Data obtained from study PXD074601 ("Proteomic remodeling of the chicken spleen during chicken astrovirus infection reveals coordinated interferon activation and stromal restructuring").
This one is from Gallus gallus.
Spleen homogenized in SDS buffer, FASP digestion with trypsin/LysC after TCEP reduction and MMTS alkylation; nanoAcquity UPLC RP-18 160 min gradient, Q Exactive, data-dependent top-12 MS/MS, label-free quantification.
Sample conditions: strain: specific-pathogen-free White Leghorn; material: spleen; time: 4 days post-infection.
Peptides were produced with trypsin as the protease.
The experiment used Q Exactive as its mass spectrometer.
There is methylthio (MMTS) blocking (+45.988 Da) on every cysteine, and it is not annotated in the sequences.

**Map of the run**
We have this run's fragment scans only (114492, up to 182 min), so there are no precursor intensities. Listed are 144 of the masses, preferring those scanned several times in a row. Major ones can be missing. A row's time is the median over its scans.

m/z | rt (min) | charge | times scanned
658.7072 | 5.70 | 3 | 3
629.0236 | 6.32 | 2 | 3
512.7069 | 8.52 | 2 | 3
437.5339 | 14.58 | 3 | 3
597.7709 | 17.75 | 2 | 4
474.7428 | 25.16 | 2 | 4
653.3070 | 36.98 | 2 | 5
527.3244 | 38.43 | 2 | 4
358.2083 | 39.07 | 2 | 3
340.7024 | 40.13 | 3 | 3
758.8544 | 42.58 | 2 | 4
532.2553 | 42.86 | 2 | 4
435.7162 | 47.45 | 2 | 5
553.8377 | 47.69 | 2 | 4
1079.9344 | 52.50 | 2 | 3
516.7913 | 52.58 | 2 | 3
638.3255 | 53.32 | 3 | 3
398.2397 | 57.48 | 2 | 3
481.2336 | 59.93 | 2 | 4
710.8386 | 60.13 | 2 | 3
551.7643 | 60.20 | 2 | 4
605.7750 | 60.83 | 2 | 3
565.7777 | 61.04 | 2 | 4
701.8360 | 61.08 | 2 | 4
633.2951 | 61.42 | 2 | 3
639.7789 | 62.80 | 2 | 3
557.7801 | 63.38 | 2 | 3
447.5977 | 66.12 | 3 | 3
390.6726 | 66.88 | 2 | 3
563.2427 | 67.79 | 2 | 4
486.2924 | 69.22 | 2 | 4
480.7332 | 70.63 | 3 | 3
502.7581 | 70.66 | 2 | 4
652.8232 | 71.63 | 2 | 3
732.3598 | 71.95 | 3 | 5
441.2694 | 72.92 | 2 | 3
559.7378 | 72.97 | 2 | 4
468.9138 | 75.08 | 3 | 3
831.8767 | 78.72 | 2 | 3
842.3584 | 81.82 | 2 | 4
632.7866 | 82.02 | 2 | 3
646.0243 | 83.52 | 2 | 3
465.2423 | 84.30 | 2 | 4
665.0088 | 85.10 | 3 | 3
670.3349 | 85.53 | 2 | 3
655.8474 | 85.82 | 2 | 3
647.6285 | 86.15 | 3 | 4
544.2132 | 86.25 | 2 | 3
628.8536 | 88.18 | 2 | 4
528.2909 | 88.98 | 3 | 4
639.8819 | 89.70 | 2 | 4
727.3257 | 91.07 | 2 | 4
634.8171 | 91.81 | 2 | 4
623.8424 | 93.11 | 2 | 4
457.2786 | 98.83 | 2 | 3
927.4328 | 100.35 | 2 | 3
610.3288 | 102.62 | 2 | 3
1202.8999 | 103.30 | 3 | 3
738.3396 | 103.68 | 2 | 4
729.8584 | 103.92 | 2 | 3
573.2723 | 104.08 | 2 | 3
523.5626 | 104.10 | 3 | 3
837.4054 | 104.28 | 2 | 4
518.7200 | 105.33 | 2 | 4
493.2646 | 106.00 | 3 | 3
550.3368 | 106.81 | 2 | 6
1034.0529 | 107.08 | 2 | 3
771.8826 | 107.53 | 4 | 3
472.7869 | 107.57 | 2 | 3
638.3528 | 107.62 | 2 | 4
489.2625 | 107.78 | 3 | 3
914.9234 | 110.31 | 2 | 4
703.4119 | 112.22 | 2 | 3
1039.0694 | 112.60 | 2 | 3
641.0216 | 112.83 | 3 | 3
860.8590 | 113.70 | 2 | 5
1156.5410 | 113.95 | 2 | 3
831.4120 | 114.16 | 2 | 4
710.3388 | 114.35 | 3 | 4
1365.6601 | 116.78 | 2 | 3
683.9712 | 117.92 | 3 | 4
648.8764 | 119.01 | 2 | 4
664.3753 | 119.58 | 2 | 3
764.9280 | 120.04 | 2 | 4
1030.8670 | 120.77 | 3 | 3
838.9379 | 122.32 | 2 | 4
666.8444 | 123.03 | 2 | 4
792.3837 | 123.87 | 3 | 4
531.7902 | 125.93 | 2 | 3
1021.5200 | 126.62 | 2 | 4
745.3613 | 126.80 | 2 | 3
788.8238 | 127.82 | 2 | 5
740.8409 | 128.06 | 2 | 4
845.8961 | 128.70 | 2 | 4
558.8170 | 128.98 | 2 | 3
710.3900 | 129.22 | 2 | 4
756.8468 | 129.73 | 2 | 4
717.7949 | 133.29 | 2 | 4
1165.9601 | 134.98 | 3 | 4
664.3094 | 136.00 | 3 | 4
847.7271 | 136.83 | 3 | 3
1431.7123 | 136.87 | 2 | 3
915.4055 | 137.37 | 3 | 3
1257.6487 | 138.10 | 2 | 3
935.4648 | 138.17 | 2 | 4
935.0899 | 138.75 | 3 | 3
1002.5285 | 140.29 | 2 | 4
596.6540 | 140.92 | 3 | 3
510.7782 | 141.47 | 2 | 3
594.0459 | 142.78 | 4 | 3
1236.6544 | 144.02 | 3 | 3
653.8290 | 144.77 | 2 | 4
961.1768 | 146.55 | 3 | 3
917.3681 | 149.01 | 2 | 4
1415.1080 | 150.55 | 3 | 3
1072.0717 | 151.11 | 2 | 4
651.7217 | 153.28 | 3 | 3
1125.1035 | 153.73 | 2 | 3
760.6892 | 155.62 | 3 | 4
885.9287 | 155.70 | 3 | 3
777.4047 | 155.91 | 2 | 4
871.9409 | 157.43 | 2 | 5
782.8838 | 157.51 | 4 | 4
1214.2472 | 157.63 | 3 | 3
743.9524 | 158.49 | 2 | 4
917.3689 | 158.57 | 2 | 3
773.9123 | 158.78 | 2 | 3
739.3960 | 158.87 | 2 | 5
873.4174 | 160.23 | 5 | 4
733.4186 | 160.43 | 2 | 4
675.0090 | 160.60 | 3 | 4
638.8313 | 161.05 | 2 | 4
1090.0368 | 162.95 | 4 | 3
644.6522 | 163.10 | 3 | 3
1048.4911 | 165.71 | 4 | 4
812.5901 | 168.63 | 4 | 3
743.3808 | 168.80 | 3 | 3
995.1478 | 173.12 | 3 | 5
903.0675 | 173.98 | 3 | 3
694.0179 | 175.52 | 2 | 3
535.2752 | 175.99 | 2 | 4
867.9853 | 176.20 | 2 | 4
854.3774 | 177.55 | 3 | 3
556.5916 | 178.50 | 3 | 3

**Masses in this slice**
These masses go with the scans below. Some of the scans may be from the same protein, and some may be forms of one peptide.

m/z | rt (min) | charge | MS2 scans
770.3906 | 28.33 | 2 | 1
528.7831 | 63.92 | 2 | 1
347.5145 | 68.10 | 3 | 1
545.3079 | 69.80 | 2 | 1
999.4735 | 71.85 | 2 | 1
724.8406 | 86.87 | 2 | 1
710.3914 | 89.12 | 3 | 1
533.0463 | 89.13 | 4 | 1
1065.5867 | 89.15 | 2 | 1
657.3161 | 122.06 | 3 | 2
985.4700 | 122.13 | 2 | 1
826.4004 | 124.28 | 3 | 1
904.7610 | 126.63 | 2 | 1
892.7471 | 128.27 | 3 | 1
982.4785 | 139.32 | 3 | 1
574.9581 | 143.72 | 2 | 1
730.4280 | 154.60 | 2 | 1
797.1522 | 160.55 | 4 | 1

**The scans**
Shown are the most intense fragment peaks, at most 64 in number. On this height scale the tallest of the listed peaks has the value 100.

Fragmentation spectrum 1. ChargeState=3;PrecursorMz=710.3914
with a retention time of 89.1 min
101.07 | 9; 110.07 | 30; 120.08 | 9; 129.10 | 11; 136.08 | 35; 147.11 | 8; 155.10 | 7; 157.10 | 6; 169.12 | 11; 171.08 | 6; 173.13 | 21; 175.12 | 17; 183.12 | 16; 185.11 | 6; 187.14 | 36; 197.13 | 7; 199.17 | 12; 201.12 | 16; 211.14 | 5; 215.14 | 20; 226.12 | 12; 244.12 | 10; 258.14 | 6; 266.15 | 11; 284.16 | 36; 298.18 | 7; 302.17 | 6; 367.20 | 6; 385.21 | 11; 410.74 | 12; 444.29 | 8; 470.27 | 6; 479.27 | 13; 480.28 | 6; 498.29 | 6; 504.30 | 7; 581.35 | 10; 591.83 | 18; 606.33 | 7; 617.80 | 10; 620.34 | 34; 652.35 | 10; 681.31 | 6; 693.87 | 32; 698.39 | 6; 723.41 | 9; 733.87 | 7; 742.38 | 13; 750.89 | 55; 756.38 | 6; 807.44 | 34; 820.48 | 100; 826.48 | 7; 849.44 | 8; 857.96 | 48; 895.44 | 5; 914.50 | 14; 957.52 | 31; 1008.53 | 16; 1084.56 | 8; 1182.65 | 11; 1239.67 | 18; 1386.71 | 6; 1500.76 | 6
Assigned peaks:
175.12 y1 +R
444.29 y4 +GVL
581.35 y5 +H
820.48 y8 +PAA
410.74 y8 2+
479.27 y9 2+ +H
1182.65 y11 +PQ
591.83 y11 2+
1239.67 y12 +G
620.34 y12 2+
693.87 y13 2+ +F
750.89 y14 2+ +N
807.44 y15 2+ +I
857.96 y16 2+ +T
914.50 y17 2+ +L
302.17 b3 +IST
742.38 y14-NH3 2+
849.44 y16-NH3 2+
284.16 b3-H2O
498.29 b5-H2O
173.13 a2
197.13 int TL-H2O
215.14 int TL
226.12 int PQ
101.07 immonium Q
110.07 immonium H
120.08 immonium F
Match: ISTLTINFGPQHPAAHGVLR 99%
From: NADH dehydrogenase [ubiquinone] iron-sulfur protein 2, mitochondrial (NDUFS2, A0A8V1AEY5)

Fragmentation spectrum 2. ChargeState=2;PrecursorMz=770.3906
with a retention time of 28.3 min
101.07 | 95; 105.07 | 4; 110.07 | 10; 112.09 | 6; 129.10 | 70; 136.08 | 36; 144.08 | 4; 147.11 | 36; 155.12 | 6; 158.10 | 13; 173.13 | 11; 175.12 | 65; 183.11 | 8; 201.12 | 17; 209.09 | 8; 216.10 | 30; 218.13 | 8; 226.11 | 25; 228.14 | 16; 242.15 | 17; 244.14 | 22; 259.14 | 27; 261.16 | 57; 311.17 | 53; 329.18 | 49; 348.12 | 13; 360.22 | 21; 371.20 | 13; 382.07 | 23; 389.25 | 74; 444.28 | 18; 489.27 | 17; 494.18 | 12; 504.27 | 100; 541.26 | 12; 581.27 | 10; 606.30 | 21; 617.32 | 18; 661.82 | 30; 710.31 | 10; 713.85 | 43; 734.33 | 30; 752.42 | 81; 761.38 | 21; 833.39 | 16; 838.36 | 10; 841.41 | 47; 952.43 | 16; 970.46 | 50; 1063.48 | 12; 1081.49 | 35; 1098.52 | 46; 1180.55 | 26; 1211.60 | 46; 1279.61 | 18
Assigned peaks:
147.11 y1 +K
261.16 y2 +N
360.22 y3 +V
489.27 y4 +E
617.32 y5 +Q
841.41 y7 +SH
970.46 y8 +E
1098.52 y9 +Q
1211.60 y10 +L
606.30 y10 2+
713.85 y12 2+ +SQ
201.12 b2 +LS
329.18 b3 +Q
1180.55 b10
1279.61 b11 +V
1081.49 y9-NH3
541.26 y9-NH3 2+
661.82 y11-NH3 2+
183.11 b2-H2O
311.17 b3-H2O
173.13 a2
761.38 prec-H2O 2+
242.15 int QL
101.07 immonium Q
110.07 immonium H
Match: LSQLQESHQEVNK 99%
From: Epidermal growth factor receptor substrate 15-like 1 (EPS15L1, A0A8V1AID8)

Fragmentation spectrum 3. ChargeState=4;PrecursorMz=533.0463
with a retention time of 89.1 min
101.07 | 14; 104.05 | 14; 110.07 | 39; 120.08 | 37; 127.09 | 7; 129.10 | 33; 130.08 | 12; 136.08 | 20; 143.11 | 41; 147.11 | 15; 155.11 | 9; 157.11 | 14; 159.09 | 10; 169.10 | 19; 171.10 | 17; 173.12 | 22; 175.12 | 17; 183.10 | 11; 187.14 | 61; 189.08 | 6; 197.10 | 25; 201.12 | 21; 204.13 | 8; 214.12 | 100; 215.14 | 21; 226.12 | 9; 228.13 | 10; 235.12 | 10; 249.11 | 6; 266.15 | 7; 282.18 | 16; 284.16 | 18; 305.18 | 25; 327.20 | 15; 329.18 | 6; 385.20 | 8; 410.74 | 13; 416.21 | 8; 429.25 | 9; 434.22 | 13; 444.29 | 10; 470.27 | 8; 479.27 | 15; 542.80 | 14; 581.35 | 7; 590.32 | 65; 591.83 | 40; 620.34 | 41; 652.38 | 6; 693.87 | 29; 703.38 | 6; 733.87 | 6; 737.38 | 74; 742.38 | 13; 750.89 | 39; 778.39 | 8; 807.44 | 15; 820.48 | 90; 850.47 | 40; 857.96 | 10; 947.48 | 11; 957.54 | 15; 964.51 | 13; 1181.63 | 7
Same neutral mass as scan 1, in a different charge state and at about the same time. The peaks in common include that scan's y8 2+, y9 2+, y11 2+, y12 2+, y13 2+, y14 2+, y15 2+ and y16 2+.
Assigned peaks:
175.12 y1 +R
444.29 y4 +GVL
581.35 y5 +H
820.48 y8 +PAA
410.74 y8 2+
957.54 y9 +H
479.27 y9 2+
591.83 y11 2+ +PQ
620.34 y12 2+ +G
693.87 y13 2+ +F
750.89 y14 2+ +N
807.44 y15 2+ +I
857.96 y16 2+ +T
157.11 y1-H2O
742.38 y14-NH3 2+
284.16 b3-H2O
329.18 int TIN
110.07 immonium H
120.08 immonium F
Match: ISTLTINFGPQHPAAHGVLR 99%
From: NADH dehydrogenase [ubiquinone] iron-sulfur protein 2, mitochondrial (NDUFS2, A0A8V1AEY5)

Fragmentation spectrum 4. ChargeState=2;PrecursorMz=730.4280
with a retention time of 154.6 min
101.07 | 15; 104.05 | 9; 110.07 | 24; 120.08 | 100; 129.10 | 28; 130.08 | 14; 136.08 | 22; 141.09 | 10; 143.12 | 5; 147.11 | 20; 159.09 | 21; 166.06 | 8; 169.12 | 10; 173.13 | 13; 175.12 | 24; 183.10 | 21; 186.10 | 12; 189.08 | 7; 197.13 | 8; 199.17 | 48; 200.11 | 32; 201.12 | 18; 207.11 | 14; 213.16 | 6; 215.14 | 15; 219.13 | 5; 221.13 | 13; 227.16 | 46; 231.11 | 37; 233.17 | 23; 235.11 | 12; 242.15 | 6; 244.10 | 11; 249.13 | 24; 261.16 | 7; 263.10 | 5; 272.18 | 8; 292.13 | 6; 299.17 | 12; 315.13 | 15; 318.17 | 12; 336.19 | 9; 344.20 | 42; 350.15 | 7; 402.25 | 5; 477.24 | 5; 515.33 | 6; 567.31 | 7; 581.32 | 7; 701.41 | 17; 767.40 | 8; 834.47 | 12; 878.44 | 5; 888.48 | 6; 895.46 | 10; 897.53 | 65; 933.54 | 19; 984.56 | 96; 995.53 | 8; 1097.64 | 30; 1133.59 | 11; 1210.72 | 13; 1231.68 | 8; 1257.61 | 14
Assigned peaks:
175.12 y1 +R
402.25 y3 +QV
515.33 y4 +L
701.41 y5 +W
897.53 y7 +PV
984.56 y8 +S
1097.64 y9 +I
1210.72 y10 +L
231.11 b2-H2O
344.20 b3-H2O
221.13 a2
197.13 int PV
215.14 int TL
242.15 int LQ
101.07 immonium Q
120.08 immonium F
159.09 immonium W
Match: FTLISPVWLQVR isolated at M+1 99%
From: Chitinase domain-containing protein 1 (CHID1, A0A8V0ZRT1)

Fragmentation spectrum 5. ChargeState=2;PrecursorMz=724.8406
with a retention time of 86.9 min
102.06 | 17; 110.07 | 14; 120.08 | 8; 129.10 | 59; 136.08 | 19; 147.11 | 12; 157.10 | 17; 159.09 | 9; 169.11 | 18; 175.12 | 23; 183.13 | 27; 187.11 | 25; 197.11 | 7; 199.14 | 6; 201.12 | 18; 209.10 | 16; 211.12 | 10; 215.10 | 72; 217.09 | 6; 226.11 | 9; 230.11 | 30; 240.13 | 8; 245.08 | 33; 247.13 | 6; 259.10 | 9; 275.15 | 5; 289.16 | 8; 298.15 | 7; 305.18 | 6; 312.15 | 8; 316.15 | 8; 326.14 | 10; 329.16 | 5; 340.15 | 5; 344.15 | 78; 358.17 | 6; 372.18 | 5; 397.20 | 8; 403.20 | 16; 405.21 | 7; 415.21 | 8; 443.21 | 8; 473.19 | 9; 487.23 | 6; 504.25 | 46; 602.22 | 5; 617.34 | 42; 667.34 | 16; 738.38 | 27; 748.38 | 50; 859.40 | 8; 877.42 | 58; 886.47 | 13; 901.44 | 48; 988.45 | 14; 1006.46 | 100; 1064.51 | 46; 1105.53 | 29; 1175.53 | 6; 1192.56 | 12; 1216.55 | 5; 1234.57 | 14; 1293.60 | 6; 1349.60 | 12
Assigned peaks:
175.12 y1 +R
403.20 y3 +NN
504.25 y4 +T
617.34 y5 +L
748.38 y6 +M
877.42 y7 +E
1006.46 y8 +E
1105.53 y9 +V
1234.57 y10 +E
1349.60 y11 +D
215.10 b2 +VD
344.15 b3 +E
443.21 b4 +V
487.23 y4-NH3
859.40 y7-H2O
988.45 y8-H2O
1216.55 y10-H2O
187.11 a2
316.15 a3
245.08 int DE
473.19 int DEVE
102.06 immonium E
Match: VDEVEEMLTNNR 99%
From: NADH dehydrogenase [ubiquinone] iron-sulfur protein 2, mitochondrial (NDUFS2, A0A8V1AEY5)
Likely interfering peptide: GVTQYYAYVTER (2+), giving y3 405.21, y5 667.34, y6 738.38, y7 901.44, y8 1064.51, y9 1192.56

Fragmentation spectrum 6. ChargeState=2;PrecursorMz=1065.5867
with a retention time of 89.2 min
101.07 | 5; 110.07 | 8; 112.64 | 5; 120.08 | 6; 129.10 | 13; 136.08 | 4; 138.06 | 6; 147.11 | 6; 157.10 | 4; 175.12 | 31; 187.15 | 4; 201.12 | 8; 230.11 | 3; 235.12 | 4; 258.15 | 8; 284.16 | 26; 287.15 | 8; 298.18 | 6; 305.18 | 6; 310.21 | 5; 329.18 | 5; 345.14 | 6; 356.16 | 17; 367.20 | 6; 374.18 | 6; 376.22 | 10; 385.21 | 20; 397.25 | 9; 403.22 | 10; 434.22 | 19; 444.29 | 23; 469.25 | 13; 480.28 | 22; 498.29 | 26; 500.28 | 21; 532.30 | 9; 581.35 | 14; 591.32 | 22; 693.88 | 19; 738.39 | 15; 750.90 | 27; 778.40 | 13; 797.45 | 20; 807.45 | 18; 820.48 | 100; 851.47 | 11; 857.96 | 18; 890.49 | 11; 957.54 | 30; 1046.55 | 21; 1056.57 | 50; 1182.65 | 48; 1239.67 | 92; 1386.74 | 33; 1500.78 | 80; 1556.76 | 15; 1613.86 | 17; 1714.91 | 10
Assigned peaks:
175.12 y1 +R
444.29 y4 +GVL
581.35 y5 +H
820.48 y8 +PAA
957.54 y9 +H
1182.65 y11 +PQ
1239.67 y12 +G
1386.74 y13 +F
693.88 y13 2+
1500.78 y14 +N
750.90 y14 2+
1613.86 y15 +I
807.45 y15 2+
1714.91 y16 +T
857.96 y16 2+
201.12 b2 +IS
890.49 b8
284.16 b3-H2O
397.25 b4-H2O
498.29 b5-H2O
1056.57 prec-NH3 2+
129.10 int GV-CO
157.10 int GV
235.12 int HP
329.18 int TIN
101.07 immonium Q
110.07 immonium H
120.08 immonium F
Match: ISTLTINFGPQHPAAHGVLR isolated at M+1 99%
From: NADH dehydrogenase [ubiquinone] iron-sulfur protein 2, mitochondrial (NDUFS2, A0A8V1AEY5)

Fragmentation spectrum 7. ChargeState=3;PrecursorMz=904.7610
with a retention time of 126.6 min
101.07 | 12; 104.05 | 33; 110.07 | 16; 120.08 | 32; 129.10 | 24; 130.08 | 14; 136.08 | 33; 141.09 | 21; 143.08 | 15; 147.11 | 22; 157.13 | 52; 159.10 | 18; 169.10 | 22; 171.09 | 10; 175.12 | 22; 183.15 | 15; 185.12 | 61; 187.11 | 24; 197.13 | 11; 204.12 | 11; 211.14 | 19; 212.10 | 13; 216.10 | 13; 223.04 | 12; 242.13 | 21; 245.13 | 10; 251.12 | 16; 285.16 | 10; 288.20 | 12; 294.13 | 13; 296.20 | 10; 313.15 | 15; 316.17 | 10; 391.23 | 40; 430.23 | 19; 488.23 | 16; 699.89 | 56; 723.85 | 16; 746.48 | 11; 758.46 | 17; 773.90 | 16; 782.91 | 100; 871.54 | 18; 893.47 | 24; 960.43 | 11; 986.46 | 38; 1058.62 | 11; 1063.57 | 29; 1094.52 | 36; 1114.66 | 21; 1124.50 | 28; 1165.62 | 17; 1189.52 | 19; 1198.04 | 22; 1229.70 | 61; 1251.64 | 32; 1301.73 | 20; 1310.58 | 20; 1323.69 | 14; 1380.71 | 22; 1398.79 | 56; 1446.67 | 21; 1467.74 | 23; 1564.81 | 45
Assigned peaks:
147.11 y1 +K
391.23 y3 +PF
1094.52 y9
1310.58 y11 +TD
1198.04 y20 2+
316.17 b3 +ALM
1189.52 y20-NH3 2+
101.07 immonium Q
104.05 immonium M
110.07 immonium H
120.08 immonium F
Match: ALMFTNNTQELHTDPFQSEDPFK isolated at M+2 75%; none of these 25%
From: Epidermal growth factor receptor substrate 15-like 1 (EPS15L1, A0A8V1AID8), if the peptide is right

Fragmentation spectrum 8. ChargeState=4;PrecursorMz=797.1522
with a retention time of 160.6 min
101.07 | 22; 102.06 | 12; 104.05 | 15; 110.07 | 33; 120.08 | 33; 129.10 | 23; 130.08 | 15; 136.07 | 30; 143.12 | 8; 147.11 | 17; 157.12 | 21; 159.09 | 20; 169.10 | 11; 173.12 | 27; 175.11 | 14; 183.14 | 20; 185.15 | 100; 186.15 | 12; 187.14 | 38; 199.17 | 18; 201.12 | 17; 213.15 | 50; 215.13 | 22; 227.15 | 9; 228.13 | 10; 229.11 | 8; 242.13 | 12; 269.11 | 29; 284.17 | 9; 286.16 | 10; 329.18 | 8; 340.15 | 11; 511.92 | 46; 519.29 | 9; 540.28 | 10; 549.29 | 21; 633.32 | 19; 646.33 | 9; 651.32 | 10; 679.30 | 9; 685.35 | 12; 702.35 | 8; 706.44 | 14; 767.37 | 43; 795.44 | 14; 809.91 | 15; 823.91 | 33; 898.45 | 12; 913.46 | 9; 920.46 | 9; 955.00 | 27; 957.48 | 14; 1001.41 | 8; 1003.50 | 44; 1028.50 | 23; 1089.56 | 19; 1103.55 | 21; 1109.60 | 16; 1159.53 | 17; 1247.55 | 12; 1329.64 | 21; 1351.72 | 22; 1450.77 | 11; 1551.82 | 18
Assigned peaks:
147.11 y1 +K
685.35 y5
913.46 y7 +DI
1028.50 y8 +D
1159.53 y9 +M
1329.64 y11 +GL
269.11 b2 +MH
767.37 b14 2+
511.92 b14 3+
823.91 b15 2+ +L
957.48 b18 2+ +PLG
920.46 b17-NH3 2+
101.07 immonium Q
104.05 immonium M
110.07 immonium H
120.08 immonium F
136.07 immonium Y
Match: MHAAYIRPGGVHQDLPLGLMDDIYEFVK 90%
From: NADH dehydrogenase [ubiquinone] iron-sulfur protein 2, mitochondrial (NDUFS2, A0A8V1AEY5)

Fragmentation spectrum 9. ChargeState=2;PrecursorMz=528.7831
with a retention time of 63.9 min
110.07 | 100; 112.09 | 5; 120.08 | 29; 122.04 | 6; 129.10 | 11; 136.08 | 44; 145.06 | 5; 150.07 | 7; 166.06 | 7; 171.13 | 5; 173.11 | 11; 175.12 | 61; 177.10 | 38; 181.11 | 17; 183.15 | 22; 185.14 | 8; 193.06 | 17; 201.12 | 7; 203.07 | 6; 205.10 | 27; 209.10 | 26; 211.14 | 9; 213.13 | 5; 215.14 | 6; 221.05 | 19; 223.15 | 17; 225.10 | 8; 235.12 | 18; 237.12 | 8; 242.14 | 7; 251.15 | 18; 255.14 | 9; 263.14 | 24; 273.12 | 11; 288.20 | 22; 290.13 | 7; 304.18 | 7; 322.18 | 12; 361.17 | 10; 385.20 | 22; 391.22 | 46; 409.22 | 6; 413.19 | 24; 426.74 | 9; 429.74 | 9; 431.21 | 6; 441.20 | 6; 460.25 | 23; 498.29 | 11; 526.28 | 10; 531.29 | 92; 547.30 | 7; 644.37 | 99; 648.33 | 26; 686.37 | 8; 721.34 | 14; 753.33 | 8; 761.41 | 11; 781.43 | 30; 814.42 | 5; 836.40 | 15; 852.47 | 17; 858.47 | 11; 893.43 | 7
Assigned peaks:
175.12 y1 +R
460.25 y4 +GLD
531.29 y5 +A
644.37 y6 +L
781.43 y7 +H
391.22 y7 2+
852.47 y8 +A
426.74 y8 2+
205.10 b2 +GF
413.19 b4 +AH
526.28 b5 +L
273.12 y2-NH3
177.10 a2
385.20 a4
498.29 a5
181.11 int AH-CO
209.10 int AH
251.15 int HL
110.07 immonium H
112.09 immonium R-NH3
120.08 immonium F
Match: GFAHLAGLDR 99%
From: NADH dehydrogenase [ubiquinone] iron-sulfur protein 2, mitochondrial (NDUFS2, A0A8V1AEY5)

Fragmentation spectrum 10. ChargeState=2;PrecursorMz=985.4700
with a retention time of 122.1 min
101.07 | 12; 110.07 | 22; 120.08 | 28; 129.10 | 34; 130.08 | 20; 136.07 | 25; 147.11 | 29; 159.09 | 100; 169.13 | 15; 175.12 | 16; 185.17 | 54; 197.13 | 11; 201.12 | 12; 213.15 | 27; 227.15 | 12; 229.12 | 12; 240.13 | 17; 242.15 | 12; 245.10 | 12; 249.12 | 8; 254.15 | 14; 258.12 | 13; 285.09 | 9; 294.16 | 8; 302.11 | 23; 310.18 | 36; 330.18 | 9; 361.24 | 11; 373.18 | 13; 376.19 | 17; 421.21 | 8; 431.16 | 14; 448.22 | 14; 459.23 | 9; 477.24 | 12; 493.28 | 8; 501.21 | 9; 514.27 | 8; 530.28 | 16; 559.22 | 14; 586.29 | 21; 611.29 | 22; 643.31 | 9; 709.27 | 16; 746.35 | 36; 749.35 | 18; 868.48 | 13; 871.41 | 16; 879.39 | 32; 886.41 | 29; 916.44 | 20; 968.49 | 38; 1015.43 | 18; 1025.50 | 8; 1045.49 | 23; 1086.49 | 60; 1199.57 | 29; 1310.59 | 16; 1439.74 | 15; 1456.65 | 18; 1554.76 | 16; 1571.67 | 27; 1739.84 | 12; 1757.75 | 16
Assigned peaks:
147.11 y1 +K
310.18 y2 +Y
586.29 y4 +FE
749.35 y5 +Y
886.41 y6 +H
1015.43 y7 +E
1086.49 y8 +A
1199.57 y9 +I
1456.65 y11 +EQ
1571.67 y12 +D
1757.75 y13 +W
879.39 y13 2+
514.27 b4
643.31 b5 +E
611.29 b10 2+
421.21 y3-H2O
1310.59 y10-NH3
185.17 a2
242.15 int QI
302.11 int WD
431.16 int WDE
501.21 int AEHY
101.07 immonium Q
110.07 immonium H
120.08 immonium F
136.07 immonium Y
159.09 immonium W
Match: IVWDEQIAEHYFEYK 99%
From: Chitinase domain-containing protein 1 (CHID1, A0A8V0ZRT1)

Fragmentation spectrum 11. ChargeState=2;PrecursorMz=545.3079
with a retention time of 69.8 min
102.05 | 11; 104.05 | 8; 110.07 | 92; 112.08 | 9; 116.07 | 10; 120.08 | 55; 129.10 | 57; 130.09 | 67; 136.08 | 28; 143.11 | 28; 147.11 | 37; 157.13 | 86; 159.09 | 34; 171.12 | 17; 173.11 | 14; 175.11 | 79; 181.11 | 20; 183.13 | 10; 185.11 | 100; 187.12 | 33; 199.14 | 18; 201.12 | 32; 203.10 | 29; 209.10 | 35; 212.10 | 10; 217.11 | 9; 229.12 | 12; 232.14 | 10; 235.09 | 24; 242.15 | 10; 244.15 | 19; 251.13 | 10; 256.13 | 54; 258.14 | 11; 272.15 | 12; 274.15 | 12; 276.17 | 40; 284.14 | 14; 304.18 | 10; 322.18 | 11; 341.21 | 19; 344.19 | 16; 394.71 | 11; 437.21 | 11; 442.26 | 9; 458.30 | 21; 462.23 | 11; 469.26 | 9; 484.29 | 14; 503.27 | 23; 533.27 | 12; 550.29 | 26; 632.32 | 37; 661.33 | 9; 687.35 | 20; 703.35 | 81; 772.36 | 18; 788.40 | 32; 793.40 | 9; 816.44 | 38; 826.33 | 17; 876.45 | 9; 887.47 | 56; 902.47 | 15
Assigned peaks:
147.11 y1 +K
458.30 y4 +PTL
209.10 b2 +HA
469.26 b4 +IF
632.32 b5 +Y
130.09 y1-NH3
304.18 b3-H2O
181.11 a2
110.07 immonium H
120.08 immonium F
136.08 immonium Y
Match: HAIFYPTLK 99%
From: Chitinase domain-containing protein 1 (CHID1, A0A8V0ZRT1)

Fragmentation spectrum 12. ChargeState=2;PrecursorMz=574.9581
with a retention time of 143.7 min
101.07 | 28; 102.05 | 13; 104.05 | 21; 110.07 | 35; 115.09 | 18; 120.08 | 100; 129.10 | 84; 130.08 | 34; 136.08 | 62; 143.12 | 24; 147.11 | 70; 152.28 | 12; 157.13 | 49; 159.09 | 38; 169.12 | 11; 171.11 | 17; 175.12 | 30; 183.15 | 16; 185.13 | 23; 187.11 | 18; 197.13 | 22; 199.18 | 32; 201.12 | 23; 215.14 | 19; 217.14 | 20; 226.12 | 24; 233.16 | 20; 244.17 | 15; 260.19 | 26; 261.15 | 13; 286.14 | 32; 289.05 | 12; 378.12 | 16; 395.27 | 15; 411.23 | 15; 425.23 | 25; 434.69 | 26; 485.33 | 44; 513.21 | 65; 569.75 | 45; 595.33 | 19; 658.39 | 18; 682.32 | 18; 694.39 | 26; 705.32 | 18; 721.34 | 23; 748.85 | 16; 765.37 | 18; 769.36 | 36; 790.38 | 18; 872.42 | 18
Assigned peaks: no ion series assigned
Match: not identified

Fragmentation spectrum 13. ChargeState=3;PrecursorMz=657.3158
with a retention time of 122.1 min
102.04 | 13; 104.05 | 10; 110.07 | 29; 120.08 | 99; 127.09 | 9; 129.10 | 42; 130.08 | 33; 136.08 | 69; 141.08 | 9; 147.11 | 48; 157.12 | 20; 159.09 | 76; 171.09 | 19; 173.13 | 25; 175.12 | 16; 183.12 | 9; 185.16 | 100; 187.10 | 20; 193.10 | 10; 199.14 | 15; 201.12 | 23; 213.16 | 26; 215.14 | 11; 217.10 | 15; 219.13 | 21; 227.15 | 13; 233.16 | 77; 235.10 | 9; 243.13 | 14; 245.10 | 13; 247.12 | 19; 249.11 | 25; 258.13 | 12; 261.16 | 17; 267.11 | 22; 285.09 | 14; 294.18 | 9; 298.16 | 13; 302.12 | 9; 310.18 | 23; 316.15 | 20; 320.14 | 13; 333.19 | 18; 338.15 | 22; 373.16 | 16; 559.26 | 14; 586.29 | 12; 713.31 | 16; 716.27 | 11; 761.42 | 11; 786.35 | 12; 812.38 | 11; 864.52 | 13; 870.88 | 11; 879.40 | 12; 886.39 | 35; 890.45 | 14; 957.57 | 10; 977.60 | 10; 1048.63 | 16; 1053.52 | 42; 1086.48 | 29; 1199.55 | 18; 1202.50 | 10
Same neutral mass as scan 10, at another charge and at about the same time. The peaks in common include scan 10's y1, y2, y4, y8, y9 and y13 2+.
Assigned peaks:
147.11 y1 +K
310.18 y2 +Y
586.29 y4 +FE
886.39 y6 +HY
1086.48 y8 +AE
1199.55 y9 +I
786.35 y12 2+ +DEQ
879.40 y13 2+ +W
213.16 b2 +IV
870.88 y13-NH3 2+
110.07 immonium H
120.08 immonium F
136.08 immonium Y
159.09 immonium W
Match: IVWDEQIAEHYFEYK 99%
From: Chitinase domain-containing protein 1 (CHID1, A0A8V0ZRT1)

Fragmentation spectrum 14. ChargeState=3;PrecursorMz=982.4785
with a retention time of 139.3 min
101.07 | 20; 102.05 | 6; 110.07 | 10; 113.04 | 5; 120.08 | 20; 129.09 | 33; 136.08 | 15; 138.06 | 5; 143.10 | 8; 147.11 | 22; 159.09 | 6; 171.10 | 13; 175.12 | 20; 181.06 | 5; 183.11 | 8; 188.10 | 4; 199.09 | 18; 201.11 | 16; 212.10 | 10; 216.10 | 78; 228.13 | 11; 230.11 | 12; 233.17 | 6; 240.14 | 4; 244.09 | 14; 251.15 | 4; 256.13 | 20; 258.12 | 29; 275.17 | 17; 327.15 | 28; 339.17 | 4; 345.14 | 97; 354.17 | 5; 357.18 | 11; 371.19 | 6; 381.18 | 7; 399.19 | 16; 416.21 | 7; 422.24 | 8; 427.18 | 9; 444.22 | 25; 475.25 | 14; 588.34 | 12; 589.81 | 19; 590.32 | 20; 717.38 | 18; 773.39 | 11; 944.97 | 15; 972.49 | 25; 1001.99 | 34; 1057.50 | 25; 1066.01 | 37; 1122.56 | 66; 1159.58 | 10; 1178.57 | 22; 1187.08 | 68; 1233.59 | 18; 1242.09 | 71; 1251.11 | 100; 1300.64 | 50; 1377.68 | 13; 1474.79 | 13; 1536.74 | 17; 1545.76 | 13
Assigned peaks:
147.11 y1 +K
275.17 y2 +Q
475.25 y4 +EA
588.34 y5 +L
717.38 y6 +E
1159.58 y10
1545.76 y13 +RET
773.39 y13 2+
944.97 y16 2+ +DLD
1001.99 y17 2+ +N
1066.01 y18 2+ +Q
1122.56 y19 2+ +L
1187.08 y20 2+ +E
1251.11 y21 2+ +Q
1300.64 y22 2+ +V
216.10 b2 +TN
345.14 b3 +E
1057.50 y18-NH3 2+
1178.57 y20-NH3 2+
1242.09 y21-H2O 2+
427.18 b4-NH3
188.10 a2
228.13 int VQ
244.09 int NE
339.17 int EVQ-H2O
357.18 int EVQ
371.19 int QEL
416.21 int TSNL
101.07 immonium Q
Match: TNEVQELQNDLDRETSNLQELEAQK isolated at M+1 99%
From: Epidermal growth factor receptor substrate 15-like 1 (EPS15L1, A0A8V1AID8)

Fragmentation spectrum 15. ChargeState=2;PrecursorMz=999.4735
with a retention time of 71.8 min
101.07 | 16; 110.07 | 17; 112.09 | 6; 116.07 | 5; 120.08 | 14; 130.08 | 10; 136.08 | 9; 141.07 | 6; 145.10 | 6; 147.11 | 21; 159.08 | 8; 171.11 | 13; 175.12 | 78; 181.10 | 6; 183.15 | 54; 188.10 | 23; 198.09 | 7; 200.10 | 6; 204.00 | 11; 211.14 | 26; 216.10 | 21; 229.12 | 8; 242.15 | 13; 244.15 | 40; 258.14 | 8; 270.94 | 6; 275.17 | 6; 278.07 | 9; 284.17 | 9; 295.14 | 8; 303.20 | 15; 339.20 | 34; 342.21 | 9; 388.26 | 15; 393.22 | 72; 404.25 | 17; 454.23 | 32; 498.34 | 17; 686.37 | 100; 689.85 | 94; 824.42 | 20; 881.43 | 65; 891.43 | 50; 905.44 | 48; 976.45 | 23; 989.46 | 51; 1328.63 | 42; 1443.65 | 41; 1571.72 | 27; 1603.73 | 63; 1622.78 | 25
Assigned peaks:
147.11 y1 +K
303.20 y3 +GV
404.25 y4 +T
824.42 y8
881.43 y9 +G
1328.63 y14
1443.65 y15 +D
1571.72 y16 +Q
891.43 y18 2+ +PI
216.10 b2 +NT
130.08 y1-NH3
198.09 b2-H2O
295.14 b3-H2O
188.10 a2
258.14 int TGV
339.20 int PIQ
454.23 int PIQD
101.07 immonium Q
120.08 immonium F
Match: NTPIQDSSSSVGSGEFTGVK isolated at M+1 90%
From: Epidermal growth factor receptor substrate 15-like 1 (EPS15L1, A0A8V1AID8)

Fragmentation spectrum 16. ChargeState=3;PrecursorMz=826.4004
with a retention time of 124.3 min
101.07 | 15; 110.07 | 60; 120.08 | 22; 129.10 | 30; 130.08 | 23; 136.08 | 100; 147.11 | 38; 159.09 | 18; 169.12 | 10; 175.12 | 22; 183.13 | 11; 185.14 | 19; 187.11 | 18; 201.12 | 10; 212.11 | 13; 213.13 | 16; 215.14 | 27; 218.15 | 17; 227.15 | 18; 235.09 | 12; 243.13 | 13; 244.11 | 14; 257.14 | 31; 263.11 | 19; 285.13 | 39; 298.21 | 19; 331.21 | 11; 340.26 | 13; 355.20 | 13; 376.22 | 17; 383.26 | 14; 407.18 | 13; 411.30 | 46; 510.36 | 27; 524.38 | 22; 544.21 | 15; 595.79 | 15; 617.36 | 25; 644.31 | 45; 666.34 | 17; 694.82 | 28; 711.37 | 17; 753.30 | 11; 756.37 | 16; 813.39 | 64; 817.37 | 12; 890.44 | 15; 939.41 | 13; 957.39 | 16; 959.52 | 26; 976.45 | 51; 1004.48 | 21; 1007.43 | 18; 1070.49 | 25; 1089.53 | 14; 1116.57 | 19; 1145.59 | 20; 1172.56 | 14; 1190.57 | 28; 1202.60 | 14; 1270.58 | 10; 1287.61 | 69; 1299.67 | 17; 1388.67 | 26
Assigned peaks:
218.15 y2 +AK
666.34 y6
890.44 y8 +SH
1004.48 y9 +N
644.31 y11 2+ +PW
1388.67 y12 +T
694.82 y12 2+
285.13 b2 +HF
544.21 b5 +SGD
756.37 b7 +VL
813.39 b8 +G
976.45 b9 +Y
1089.53 b10 +I
1190.57 b11 +T
595.79 b11 2+
1287.61 b12 +P
201.12 y2-NH3
1270.58 y11-NH3
1172.56 b11-H2O
257.14 a2
215.14 int IT
110.07 immonium H
120.08 immonium F
136.08 immonium Y
159.09 immonium W
Match: HFSGDVLGYITPWNSHGYDIAK 99%
From: Chitinase domain-containing protein 1 (CHID1, A0A8V0ZRT1)

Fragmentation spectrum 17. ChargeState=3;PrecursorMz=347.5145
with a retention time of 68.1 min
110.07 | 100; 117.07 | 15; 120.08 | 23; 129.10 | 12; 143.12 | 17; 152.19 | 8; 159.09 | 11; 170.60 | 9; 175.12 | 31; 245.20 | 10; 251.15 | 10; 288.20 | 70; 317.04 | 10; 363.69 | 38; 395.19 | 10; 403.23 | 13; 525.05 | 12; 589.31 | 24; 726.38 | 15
Assigned peaks:
175.12 y1 +R
288.20 y2 +L
403.23 y3 +D
589.31 y4 +W
726.38 y5 +H
363.69 y5 2+
117.07 a2
251.15 int IH
110.07 immonium H
159.09 immonium W
Match: GSGIHWDLR 90%
From: NADH dehydrogenase [ubiquinone] iron-sulfur protein 2, mitochondrial (NDUFS2, A0A8V1AEY5)

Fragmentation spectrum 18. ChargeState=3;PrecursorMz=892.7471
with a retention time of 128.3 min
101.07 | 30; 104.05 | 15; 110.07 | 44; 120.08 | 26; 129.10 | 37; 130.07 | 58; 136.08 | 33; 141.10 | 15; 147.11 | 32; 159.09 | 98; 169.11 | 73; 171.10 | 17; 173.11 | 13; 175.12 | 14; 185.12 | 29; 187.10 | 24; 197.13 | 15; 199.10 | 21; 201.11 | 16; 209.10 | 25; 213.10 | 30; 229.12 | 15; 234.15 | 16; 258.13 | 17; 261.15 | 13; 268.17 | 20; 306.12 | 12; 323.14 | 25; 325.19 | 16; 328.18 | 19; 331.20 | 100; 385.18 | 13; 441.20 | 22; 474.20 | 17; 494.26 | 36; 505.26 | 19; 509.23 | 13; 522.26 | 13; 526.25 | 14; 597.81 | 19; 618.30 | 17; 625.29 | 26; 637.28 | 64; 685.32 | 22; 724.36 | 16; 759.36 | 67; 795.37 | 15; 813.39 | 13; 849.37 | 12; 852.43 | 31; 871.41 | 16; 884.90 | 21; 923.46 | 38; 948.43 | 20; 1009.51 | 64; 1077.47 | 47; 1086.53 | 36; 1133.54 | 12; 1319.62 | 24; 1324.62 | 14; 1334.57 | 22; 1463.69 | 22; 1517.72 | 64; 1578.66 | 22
Assigned peaks:
147.11 y1 +K
234.15 y2 +S
331.20 y3 +P
494.26 y4 +Y
625.29 y5 +M
724.36 y6 +V
852.43 y8 +GA
923.46 y9 +A
1086.53 y10 +Y
323.14 b3 +GHQ
509.23 b4 +W
637.28 b5 +Q
849.37 b7 +PD
948.43 b8 +V
1077.47 b9 +E
1334.57 b11 +WA
1324.62 y12-H2O
306.12 b3-NH3
229.12 int VE
258.13 int WA
441.20 int PDVE
101.07 immonium Q
104.05 immonium M
110.07 immonium H
136.08 immonium Y
159.09 immonium W
Match: GHQWQPDVEWAQQYAGAVMYPSK 99%
From: NADH dehydrogenase [ubiquinone] iron-sulfur protein 2, mitochondrial (NDUFS2, A0A8V1AEY5)

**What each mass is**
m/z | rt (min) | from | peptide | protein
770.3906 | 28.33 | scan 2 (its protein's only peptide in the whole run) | LSQLQESHQEVNK | EPS15L1 (rests on one peptide)
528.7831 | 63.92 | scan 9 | GFAHLAGLDR | NDUFS2
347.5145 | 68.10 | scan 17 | GSGIHWDLR | NDUFS2
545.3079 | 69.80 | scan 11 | HAIFYPTLK | CHID1
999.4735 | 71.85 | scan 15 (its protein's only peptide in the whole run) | NTPIQDSSSSVGSGEFTGVK isolated at M+1 | EPS15L1 (rests on one peptide)
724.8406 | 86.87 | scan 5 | VDEVEEMLTNNR | NDUFS2
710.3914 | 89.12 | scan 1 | ISTLTINFGPQHPAAHGVLR | NDUFS2
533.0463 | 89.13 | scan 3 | ISTLTINFGPQHPAAHGVLR | NDUFS2
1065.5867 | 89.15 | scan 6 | ISTLTINFGPQHPAAHGVLR isolated at M+1 | NDUFS2
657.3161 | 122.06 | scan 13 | IVWDEQIAEHYFEYK | CHID1
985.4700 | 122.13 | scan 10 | IVWDEQIAEHYFEYK | CHID1
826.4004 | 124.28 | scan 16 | HFSGDVLGYITPWNSHGYDIAK | CHID1
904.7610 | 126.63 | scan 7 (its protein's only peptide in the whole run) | ALMFTNNTQELHTDPFQSEDPFK isolated at M+2 (uncertain) | EPS15L1, if the peptide is right (rests on one peptide)
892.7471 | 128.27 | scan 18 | GHQWQPDVEWAQQYAGAVMYPSK | NDUFS2
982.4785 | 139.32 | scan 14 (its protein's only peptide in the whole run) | TNEVQELQNDLDRETSNLQELEAQK isolated at M+1 | EPS15L1 (rests on one peptide)
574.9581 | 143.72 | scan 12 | unassigned | -
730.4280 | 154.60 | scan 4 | FTLISPVWLQVR isolated at M+1 | CHID1
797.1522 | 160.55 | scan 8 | MHAAYIRPGGVHQDLPLGLMDDIYEFVK | NDUFS2

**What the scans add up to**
- Scans 1, 3, 5, 6, 8, 9, 17 and 18: 6 peptides of NADH dehydrogenase [ubiquinone] iron-sulfur protein 2, mitochondrial (NDUFS2, A0A8V1AEY5). These scans cover residues 158-180, 201-220, 346-373, 379-390, 419-427 and 552-561 of its 587 residues.
- Scans 2, 14 and 15: 3 peptides of Epidermal growth factor receptor substrate 15-like 1 (EPS15L1, A0A8V1AID8). These scans cover residues 365-384, 418-442 and 547-559 of its 919 residues. Scan 7 may belong here too.
- Scans 4, 10, 11, 13 and 16: 4 peptides of Chitinase domain-containing protein 1 (CHID1, A0A8V0ZRT1). These scans cover residues 76-97, 103-114, 332-346 and 353-361 of its 393 residues.